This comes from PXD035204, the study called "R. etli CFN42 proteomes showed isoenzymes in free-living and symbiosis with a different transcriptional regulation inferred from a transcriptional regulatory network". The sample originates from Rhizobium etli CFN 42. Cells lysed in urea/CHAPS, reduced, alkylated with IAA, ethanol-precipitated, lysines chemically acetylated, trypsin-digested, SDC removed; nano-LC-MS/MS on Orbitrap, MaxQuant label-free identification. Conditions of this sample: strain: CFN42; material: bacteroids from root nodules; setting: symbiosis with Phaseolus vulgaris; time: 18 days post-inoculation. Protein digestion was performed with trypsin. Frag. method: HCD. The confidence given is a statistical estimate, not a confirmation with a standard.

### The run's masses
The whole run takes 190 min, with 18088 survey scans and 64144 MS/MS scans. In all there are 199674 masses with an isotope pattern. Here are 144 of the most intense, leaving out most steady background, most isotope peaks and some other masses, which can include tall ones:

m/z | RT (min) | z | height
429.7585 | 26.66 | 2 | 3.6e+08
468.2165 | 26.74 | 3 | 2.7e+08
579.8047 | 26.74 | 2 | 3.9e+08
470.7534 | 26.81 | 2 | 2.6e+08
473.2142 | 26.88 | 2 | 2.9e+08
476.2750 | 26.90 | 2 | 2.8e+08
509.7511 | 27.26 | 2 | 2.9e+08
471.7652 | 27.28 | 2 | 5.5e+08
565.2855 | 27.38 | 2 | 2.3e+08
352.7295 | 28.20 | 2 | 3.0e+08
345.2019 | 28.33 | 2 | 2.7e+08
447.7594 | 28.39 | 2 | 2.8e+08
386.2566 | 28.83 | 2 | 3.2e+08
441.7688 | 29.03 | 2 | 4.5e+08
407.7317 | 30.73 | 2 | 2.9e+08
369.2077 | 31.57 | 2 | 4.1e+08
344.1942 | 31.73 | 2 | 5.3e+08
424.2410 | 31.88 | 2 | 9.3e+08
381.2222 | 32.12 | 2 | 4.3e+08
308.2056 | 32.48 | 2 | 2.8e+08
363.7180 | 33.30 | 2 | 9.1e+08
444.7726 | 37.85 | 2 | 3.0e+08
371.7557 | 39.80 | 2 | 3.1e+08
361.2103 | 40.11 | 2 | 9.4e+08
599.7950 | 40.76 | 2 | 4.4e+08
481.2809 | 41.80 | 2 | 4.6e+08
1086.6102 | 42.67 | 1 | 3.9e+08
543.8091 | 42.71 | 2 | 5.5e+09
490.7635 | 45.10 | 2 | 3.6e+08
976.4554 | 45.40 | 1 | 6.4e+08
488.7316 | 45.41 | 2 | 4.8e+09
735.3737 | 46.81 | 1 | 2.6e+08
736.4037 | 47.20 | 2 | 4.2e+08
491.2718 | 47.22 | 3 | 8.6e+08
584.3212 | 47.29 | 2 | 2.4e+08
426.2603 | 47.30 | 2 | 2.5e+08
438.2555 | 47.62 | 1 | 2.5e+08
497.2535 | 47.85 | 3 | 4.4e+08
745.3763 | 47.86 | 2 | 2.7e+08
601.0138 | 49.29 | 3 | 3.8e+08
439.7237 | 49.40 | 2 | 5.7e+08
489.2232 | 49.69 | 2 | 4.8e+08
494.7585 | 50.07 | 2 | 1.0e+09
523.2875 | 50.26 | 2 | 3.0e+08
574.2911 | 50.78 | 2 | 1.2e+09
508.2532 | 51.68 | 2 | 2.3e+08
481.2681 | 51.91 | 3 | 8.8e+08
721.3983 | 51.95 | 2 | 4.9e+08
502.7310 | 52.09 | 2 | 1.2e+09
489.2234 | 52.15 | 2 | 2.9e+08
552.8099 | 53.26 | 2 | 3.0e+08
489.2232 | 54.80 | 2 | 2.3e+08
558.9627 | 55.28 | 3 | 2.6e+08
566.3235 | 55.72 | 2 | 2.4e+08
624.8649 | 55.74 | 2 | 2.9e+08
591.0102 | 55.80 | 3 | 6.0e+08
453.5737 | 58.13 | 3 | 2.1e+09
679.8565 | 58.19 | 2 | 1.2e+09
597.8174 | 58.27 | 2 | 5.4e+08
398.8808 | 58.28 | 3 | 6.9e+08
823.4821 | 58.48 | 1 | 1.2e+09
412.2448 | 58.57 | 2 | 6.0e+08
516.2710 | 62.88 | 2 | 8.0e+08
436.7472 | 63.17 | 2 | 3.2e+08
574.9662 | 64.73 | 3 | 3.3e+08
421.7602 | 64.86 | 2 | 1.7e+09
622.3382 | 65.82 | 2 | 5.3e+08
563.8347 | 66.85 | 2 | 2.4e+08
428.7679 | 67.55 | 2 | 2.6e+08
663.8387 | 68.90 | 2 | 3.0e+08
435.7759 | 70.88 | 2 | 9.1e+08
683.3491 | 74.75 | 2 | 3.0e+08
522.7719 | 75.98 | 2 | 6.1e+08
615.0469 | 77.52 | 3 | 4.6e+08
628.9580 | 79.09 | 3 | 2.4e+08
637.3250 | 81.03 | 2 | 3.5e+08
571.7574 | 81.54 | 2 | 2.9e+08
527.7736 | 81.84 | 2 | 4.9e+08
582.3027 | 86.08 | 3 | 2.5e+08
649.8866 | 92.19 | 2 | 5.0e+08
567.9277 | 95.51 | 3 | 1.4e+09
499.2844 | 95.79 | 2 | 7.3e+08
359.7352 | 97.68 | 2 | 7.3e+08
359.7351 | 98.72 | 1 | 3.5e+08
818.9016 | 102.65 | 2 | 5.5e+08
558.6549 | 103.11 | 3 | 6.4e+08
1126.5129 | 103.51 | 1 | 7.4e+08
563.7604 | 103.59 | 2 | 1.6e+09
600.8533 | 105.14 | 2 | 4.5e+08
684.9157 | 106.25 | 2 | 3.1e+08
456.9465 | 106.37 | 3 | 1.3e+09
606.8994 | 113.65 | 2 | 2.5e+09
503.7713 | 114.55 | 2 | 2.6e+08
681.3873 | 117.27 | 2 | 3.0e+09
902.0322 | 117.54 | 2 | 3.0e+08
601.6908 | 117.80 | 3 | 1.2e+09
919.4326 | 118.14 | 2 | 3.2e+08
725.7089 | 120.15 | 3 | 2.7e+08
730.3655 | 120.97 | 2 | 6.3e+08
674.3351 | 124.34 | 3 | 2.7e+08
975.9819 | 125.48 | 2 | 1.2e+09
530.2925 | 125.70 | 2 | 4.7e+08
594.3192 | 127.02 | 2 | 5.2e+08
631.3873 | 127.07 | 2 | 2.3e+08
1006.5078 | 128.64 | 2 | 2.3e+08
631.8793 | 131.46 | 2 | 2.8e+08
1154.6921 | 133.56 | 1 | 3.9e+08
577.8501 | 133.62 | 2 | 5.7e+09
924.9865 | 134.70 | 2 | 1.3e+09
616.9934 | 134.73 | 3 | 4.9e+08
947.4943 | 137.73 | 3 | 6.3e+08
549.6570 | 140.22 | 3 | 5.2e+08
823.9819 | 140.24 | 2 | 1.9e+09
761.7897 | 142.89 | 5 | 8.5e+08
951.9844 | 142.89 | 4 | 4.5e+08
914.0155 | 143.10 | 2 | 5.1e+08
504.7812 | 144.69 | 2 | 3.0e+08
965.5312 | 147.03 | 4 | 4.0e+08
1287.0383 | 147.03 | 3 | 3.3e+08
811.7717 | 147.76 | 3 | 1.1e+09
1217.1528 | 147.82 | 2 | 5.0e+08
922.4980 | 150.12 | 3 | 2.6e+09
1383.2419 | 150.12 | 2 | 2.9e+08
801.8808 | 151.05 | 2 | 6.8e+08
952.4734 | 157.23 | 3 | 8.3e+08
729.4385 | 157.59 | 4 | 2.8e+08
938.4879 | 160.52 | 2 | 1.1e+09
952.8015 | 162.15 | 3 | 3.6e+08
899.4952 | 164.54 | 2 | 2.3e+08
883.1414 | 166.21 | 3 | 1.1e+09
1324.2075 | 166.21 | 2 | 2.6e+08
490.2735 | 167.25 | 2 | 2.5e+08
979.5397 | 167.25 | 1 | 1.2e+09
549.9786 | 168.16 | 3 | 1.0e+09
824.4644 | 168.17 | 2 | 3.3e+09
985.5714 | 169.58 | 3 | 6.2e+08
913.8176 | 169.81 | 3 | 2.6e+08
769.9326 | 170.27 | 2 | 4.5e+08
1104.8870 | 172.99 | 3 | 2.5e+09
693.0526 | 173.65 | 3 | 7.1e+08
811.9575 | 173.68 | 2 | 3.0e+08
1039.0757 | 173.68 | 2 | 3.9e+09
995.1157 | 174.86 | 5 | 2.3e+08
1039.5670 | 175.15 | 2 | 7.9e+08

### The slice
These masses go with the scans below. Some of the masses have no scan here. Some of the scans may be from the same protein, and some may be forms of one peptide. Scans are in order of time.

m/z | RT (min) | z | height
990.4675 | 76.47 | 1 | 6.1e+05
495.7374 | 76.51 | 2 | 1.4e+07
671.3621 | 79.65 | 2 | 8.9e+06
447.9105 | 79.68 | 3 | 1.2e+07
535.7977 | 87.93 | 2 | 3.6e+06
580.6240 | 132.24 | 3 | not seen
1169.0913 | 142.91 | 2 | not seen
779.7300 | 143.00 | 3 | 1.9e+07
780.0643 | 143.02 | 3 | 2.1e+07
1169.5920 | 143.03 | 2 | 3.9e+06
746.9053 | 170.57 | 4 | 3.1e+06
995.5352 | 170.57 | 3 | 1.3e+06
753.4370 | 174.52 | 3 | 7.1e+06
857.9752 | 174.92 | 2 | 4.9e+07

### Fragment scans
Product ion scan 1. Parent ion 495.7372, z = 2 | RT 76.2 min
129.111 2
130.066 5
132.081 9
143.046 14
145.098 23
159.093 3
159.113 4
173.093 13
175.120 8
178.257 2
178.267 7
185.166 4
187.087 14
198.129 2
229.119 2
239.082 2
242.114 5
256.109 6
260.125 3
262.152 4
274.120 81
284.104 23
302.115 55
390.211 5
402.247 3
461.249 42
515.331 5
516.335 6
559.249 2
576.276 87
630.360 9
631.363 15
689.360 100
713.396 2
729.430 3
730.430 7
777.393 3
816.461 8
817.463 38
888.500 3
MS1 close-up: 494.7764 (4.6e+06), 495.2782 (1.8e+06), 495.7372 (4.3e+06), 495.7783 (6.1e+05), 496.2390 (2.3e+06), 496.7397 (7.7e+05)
Assignments:
ion	m/z
imm W	159.093
y1	175.120
internal ID	229.119
y2	262.152
a2	274.120
b2-H2O	284.104
b2	302.115
y3	390.211
y4	461.249
y5-NH3	559.249
y5	576.276
y6	689.360
Interpretation: DWIDAQSR
Reliability: 0.99
Source protein: Cytochrome P450 monooxygenase protein (RHE_PD00249, Q8KLD6)
Another precursor seems to contribute: TASVDLLNR (2+, m/z 494.78): b2 173.093, b3 260.125, y3 402.247, y4 515.331, y5 630.360, y6 729.430, y7 816.461

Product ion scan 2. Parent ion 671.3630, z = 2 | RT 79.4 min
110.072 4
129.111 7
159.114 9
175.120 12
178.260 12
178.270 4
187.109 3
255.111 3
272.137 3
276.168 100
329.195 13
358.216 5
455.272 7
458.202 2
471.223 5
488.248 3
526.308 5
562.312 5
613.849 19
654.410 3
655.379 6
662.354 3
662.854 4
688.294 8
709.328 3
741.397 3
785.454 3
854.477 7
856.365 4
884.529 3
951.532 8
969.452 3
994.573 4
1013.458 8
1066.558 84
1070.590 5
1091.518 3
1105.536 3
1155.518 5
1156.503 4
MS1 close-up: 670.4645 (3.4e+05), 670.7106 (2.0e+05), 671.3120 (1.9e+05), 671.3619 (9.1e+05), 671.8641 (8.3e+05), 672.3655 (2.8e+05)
Assignments:
ion	m/z
y1	175.120
b2-NH3	255.111
b2	272.137
y2	276.168
b4	458.202
y4-NH3	471.223
y4	488.248
y11 2+	613.849
prec-H2O 2+	662.354
prec-NH3 2+	662.854
b7	741.397
y7	785.454
b8	854.477
y8	884.529
b9	951.532
b10	1066.558
y10	1070.590
Interpretation: DRGEVAILPDTR
Reliability: 0.99
Source protein: Cytochrome P450 monooxygenase protein (RHE_PD00249, Q8KLD6)

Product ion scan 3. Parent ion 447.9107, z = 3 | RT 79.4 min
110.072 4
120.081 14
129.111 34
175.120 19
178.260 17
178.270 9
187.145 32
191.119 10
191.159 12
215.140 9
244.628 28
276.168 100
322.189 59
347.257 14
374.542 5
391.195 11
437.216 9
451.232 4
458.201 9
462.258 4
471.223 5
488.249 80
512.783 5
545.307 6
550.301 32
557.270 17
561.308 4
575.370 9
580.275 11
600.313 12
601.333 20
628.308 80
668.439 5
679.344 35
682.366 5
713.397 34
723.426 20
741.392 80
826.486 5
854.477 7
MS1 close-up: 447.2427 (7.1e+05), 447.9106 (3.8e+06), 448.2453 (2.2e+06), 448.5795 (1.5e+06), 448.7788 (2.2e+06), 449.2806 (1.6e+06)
The same neutral mass as scan 2, at another charge and at about the same time. Recurring here: that scan's b4, b7, b8, y1, y2 and y4.
Assignments:
ion	m/z
y1	175.120
y4 2+	244.628
y2	276.168
y3	391.195
b4	458.201
y4-NH3	471.223
y4	488.249
b5	557.270
a6	600.313
y5	601.333
b6	628.308
a7	713.397
b7	741.392
a8	826.486
b8	854.477
Interpretation: DRGEVAILPDTR
Reliability: 0.99
Source protein: Cytochrome P450 monooxygenase protein (RHE_PD00249, Q8KLD6)

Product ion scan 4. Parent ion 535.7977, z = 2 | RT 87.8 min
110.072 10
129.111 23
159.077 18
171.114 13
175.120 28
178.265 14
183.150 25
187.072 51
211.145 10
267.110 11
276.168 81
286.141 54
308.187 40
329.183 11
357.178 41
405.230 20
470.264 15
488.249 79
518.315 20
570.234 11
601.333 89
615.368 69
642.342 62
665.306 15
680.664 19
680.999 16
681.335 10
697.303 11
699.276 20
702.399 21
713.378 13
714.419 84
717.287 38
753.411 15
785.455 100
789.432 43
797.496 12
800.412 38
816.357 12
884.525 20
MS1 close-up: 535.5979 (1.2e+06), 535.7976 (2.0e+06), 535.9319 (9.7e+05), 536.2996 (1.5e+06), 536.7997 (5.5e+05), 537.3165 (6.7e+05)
Against scan 3, this peptide measures about 271.13 Da lighter. Shared peaks include scan 3's y1, y2, y4 and y5. Moved by the same mass: scan 3's b4 to 187.072 (b2 here), b5 to 286.141 (b3 here), b6 to 357.178 (b4 here), b7 to 470.264 (b5 here).
Assignments:
ion	m/z
a2	159.077
internal VA	171.114
y1	175.120
internal LP-CO	183.150
b2	187.072
internal LP	211.145
y2	276.168
b3	286.141
a4	329.183
b4	357.178
b5	470.264
y4	488.249
y5	601.333
y6	714.419
y7	785.455
y8	884.525
Interpretation: GEVAILPDTR
Reliability: 0.99
Source protein: Cytochrome P450 monooxygenase protein (RHE_PD00249, Q8KLD6)
Another precursor seems to contribute: EHGYTEVSSPLMVR (3+, m/z 535.60): b2 267.110, y3 405.230, y4 518.315, y5 615.368, y6 702.399, b6 717.287, y7 789.432, b7 816.357

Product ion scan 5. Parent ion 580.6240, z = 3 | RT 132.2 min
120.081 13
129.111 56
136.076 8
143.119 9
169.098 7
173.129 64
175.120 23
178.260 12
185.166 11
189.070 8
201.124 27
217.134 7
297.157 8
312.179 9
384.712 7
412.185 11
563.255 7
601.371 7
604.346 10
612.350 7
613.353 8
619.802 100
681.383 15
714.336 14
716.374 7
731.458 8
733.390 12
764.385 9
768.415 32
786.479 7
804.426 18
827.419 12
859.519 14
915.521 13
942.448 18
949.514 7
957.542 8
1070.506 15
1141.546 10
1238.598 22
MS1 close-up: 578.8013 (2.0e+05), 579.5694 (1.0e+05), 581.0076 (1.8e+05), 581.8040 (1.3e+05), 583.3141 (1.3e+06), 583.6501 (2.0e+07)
Assignments:
ion	m/z
internal PA	169.098
a2	173.129
y1	175.120
internal MG	189.070
b2	201.124
internal PAQ	297.157
y2	312.179
internal PAQD	412.185
y10 2+	619.802
y5	714.336
y6	827.419
y7	942.448
y8	1070.506
y9	1141.546
y10	1238.598
Interpretation: SLMGIPAQDLSEWHR
Reliability: 0.99
Source protein: Cytochrome P450 monooxygenase protein (RHE_PD00249, Q8KLD6)

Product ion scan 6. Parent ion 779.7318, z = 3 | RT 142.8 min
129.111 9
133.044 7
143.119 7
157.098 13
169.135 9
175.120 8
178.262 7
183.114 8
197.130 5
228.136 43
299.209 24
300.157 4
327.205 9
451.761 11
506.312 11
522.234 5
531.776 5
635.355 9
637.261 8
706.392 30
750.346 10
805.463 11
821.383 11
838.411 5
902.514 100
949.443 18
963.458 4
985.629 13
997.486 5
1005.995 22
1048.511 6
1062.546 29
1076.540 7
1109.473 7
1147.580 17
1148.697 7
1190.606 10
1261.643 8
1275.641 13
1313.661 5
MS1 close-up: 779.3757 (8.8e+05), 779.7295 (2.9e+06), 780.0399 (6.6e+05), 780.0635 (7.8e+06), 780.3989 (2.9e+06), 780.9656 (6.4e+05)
Assignments:
ion	m/z
imm C(cam)	133.044
b2	157.098
internal VP-CO	169.135
y1	175.120
internal VP	197.130
b3	228.136
a4	299.209
internal DLA	300.157
b4	327.205
y8 2+	451.761
y4	506.312
internal PTGHE	522.234
y9 2+	531.776
y5	635.355
internal PTGHED	637.261
y6	706.392
y7	805.463
y8	902.514
b10	963.458
y18-NH3 2+	997.486
y18 2+	1005.995
y9	1062.546
b11	1076.540
b12	1147.580
y10	1190.606
y11	1261.643
b13	1275.641
Interpretation: VGAVPTGHEDLAQC[+57.0215]PVAEALFR
Reliability: 0.99
Source protein: Cytochrome P450 monooxygenase protein (RHE_PD00249, Q8KLD6)

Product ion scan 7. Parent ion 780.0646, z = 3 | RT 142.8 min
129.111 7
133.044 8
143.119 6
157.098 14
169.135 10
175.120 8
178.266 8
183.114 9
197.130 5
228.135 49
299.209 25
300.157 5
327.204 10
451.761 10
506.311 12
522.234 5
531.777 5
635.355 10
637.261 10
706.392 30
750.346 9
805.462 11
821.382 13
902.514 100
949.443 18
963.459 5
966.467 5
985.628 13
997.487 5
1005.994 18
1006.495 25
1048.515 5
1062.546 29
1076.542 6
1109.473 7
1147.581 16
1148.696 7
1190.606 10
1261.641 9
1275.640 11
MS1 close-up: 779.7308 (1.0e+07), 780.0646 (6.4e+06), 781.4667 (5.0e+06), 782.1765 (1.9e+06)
Assignments:
ion	m/z
imm C(cam)	133.044
b2	157.098
internal VP-CO	169.135
y1	175.120
internal VP	197.130
b3	228.135
a4	299.209
internal DLA	300.157
b4	327.204
y8 2+	451.761
y4	506.311
internal PTGHE	522.234
y9 2+	531.777
y5	635.355
internal PTGHED	637.261
y6	706.392
y7	805.462
y8	902.514
b10	963.459
y18-NH3 2+	997.487
y18 2+	1005.994
y18 2+ M+1	1006.495
y9	1062.546
b11	1076.542
b12	1147.581
y10	1190.606
y11	1261.641
b13	1275.640
Interpretation: VGAVPTGHEDLAQC[+57.0215]PVAEALFR picked at isotope +1
Reliability: 0.99
Source protein: Cytochrome P450 monooxygenase protein (RHE_PD00249, Q8KLD6)

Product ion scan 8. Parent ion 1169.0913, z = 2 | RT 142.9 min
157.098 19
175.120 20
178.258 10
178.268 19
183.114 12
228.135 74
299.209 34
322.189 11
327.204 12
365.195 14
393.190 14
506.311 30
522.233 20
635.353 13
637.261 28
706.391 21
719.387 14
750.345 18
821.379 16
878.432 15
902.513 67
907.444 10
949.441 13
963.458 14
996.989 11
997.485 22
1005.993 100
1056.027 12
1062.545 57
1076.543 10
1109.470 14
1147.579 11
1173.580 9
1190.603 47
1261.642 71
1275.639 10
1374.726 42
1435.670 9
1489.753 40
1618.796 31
The same neutral mass as scan 6, in a different charge state and at about the same time. Recurring here: that scan's y4, y5, y6, y8, y9, y10, y11 and y18 2+.
Assignments:
ion	m/z
b2	157.098
y1	175.120
b3	228.135
a4	299.209
y2	322.189
b4	327.204
internal PTGH	393.190
y4	506.311
internal PTGHE	522.233
y5	635.353
internal PTGHED	637.261
y6	706.391
b8	719.387
y15 2+	878.432
y8	902.513
b10	963.458
y18-H2O 2+	996.989
y18-NH3 2+	997.485
y18 2+	1005.993
y9	1062.545
b11	1076.543
b12	1147.579
y10-NH3	1173.580
y10	1190.603
y11	1261.642
b13	1275.639
y12	1374.726
b14	1435.670
y13	1489.753
y14	1618.796
Interpretation: VGAVPTGHEDLAQC[+57.0215]PVAEALFR
Reliability: 0.99
Source protein: Cytochrome P450 monooxygenase protein (RHE_PD00249, Q8KLD6)

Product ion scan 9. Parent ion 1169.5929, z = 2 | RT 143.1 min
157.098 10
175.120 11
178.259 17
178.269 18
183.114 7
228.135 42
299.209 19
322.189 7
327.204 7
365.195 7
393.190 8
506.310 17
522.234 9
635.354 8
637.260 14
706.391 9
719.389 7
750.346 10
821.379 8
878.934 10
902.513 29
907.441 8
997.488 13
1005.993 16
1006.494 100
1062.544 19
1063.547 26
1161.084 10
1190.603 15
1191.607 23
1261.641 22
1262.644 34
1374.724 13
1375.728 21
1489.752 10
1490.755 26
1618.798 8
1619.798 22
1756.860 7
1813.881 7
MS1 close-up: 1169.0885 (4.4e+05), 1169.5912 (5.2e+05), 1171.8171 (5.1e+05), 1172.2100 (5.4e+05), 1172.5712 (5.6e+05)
Assignments:
ion	m/z
b2	157.098
y1	175.120
b3	228.135
a4	299.209
y2	322.189
b4	327.204
internal PTGH	393.190
y4	506.310
internal PTGHE	522.234
y5	635.354
internal PTGHED	637.260
y6	706.391
b8	719.389
y8	902.513
b18-H2O 2+	907.441
y18-NH3 2+	997.488
y18 2+	1005.993
y18 2+ M+1	1006.494
y9	1062.544
y9 M+1	1063.547
y10	1190.603
y10 M+1	1191.607
y11	1261.641
y11 M+1	1262.644
y12	1374.724
y12 M+1	1375.728
y13	1489.752
y13 M+1	1490.755
y14	1618.798
y14 M+1	1619.798
Interpretation: VGAVPTGHEDLAQC[+57.0215]PVAEALFR picked at isotope +1
Reliability: 0.99
Source protein: Cytochrome P450 monooxygenase protein (RHE_PD00249, Q8KLD6)

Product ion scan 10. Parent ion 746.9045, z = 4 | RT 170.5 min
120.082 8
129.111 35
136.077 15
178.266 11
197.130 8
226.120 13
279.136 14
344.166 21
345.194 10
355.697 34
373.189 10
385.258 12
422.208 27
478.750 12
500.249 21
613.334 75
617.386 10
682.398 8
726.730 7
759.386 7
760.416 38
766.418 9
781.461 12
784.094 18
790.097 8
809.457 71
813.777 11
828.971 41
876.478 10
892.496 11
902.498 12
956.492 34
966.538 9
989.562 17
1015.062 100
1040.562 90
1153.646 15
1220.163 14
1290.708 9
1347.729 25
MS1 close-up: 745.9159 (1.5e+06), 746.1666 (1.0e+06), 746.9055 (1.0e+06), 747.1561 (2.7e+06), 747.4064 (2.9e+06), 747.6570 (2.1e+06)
Assignments:
ion	m/z
imm F	120.082
internal PV	197.130
internal PGA	226.120
internal PVM[+15.9949]	344.166
b6 2+	355.697
internal PGAF	373.189
y3	385.258
b8 2+	478.750
b4	500.249
b5	613.334
y6	759.386
a7	781.461
b7	809.457
y15 2+	828.971
b8-CH4SO	892.496
y16 2+	902.498
b8	956.492
y18 2+	966.538
y19 2+	1015.062
y9	1040.562
y10	1153.646
y11	1290.708
y12	1347.729
Interpretation: LRDDIPVM[+15.9949]PGAFPLVGHLPAIVC[+57.0215]DLPR
Reliability: 0.99
Source protein: Cytochrome P450 monooxygenase protein (RHE_PD00249, Q8KLD6)

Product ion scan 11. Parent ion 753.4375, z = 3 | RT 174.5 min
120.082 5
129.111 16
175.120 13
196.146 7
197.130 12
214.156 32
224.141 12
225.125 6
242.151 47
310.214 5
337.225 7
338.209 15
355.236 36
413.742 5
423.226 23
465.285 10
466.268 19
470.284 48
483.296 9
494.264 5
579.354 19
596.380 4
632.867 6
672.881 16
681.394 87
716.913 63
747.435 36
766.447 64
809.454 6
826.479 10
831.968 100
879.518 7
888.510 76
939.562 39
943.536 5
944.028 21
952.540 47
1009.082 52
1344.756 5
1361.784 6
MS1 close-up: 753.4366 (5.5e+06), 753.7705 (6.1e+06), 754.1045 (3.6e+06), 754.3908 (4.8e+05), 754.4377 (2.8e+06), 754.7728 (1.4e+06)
Assignments:
ion	m/z
y1	175.120
a2	214.156
b2-H2O	224.141
b2-NH3	225.125
b2	242.151
b3-H2O	337.225
b3-NH3	338.209
b3	355.236
y7 2+	413.742
internal PPID	423.226
b4-H2O	465.285
b4-NH3	466.268
y8 2+	470.284
b4	483.296
b5-NH3	579.354
b5	596.380
y11 2+	632.867
y12-NH3 2+	672.881
y12 2+	681.394
y13 2+	716.913
prec-H2O 3+	747.435
y14 2+	766.447
y15 2+	831.968
b8-H2O	879.518
y16 2+	888.510
y8	939.562
y17-H2O 2+	943.536
y17-NH3 2+	944.028
y17 2+	952.540
y18 2+	1009.082
y12-NH3	1344.756
y12	1361.784
Interpretation: QLLQLMVAPPIDLPGMPLRR
Reliability: 0.99
Source protein: Cytochrome P450 monooxygenase protein (RHE_PD00249, Q8KLD6)

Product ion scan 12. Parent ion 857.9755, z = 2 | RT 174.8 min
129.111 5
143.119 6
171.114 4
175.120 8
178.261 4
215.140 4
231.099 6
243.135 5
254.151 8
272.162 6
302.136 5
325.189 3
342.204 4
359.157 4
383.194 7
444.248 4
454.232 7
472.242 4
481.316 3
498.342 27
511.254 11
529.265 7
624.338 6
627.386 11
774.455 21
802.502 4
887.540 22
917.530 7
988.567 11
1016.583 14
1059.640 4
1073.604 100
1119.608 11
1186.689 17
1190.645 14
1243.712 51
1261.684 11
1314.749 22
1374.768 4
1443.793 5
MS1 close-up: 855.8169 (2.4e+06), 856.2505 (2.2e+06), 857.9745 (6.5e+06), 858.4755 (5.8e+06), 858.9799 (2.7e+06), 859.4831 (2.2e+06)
Assignments:
ion	m/z
a2	143.119
b2	171.114
y1	175.120
internal LT	215.140
internal TE	231.099
internal EL	243.135
b3-H2O	254.151
b3	272.162
internal TEA	302.136
internal TEAG	359.157
b4-H2O	383.194
a5	444.248
b5-H2O	454.232
b5	472.242
y4-NH3	481.316
y4	498.342
b6-H2O	511.254
b6	529.265
b7-H2O	624.338
y5	627.386
y6	774.455
y7	887.540
y8	1016.583
y9	1073.604
y10	1186.689
y11	1243.712
y12	1314.749
y13	1443.793
Interpretation: GLTEAGIGELFEPIIR
Reliability: 0.99
Source protein: Cytochrome P450 monooxygenase protein (RHE_PD00249, Q8KLD6)

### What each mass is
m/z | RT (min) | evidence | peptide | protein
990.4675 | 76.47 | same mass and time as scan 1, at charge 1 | DWIDAQSR | Cytochrome P450 monooxygenase protein (Q8KLD6)
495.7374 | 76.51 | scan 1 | DWIDAQSR | Cytochrome P450 monooxygenase protein (Q8KLD6)
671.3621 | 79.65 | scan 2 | DRGEVAILPDTR | Cytochrome P450 monooxygenase protein (Q8KLD6)
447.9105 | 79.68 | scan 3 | DRGEVAILPDTR | Cytochrome P450 monooxygenase protein (Q8KLD6)
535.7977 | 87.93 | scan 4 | GEVAILPDTR | Cytochrome P450 monooxygenase protein (Q8KLD6)
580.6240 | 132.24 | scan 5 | SLMGIPAQDLSEWHR | Cytochrome P450 monooxygenase protein (Q8KLD6)
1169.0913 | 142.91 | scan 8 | VGAVPTGHEDLAQC[+57.0215]PVAEALFR | Cytochrome P450 monooxygenase protein (Q8KLD6)
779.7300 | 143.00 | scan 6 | VGAVPTGHEDLAQC[+57.0215]PVAEALFR | Cytochrome P450 monooxygenase protein (Q8KLD6)
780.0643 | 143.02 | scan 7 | VGAVPTGHEDLAQC[+57.0215]PVAEALFR picked at isotope +1 | Cytochrome P450 monooxygenase protein (Q8KLD6)
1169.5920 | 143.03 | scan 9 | VGAVPTGHEDLAQC[+57.0215]PVAEALFR picked at isotope +1 | Cytochrome P450 monooxygenase protein (Q8KLD6)
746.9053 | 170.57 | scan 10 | LRDDIPVM[+15.9949]PGAFPLVGHLPAIVC[+57.0215]DLPR | Cytochrome P450 monooxygenase protein (Q8KLD6)
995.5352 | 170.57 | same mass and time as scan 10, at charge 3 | LRDDIPVM[+15.9949]PGAFPLVGHLPAIVC[+57.0215]DLPR | Cytochrome P450 monooxygenase protein (Q8KLD6)
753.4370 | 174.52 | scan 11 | QLLQLMVAPPIDLPGMPLRR | Cytochrome P450 monooxygenase protein (Q8KLD6)
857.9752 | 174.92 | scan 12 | GLTEAGIGELFEPIIR | Cytochrome P450 monooxygenase protein (Q8KLD6)

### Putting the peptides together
- Scans 1, 2, 3, 4, 5, 6, 7, 8, 9, 10, 11 and 12: 8 peptides of Cytochrome P450 monooxygenase protein (RHE_PD00249, Q8KLD6). These scans cover residues 14-40, 120-135, 143-154, 163-177, 181-200, 206-213 and 291-312 of its 447 residues.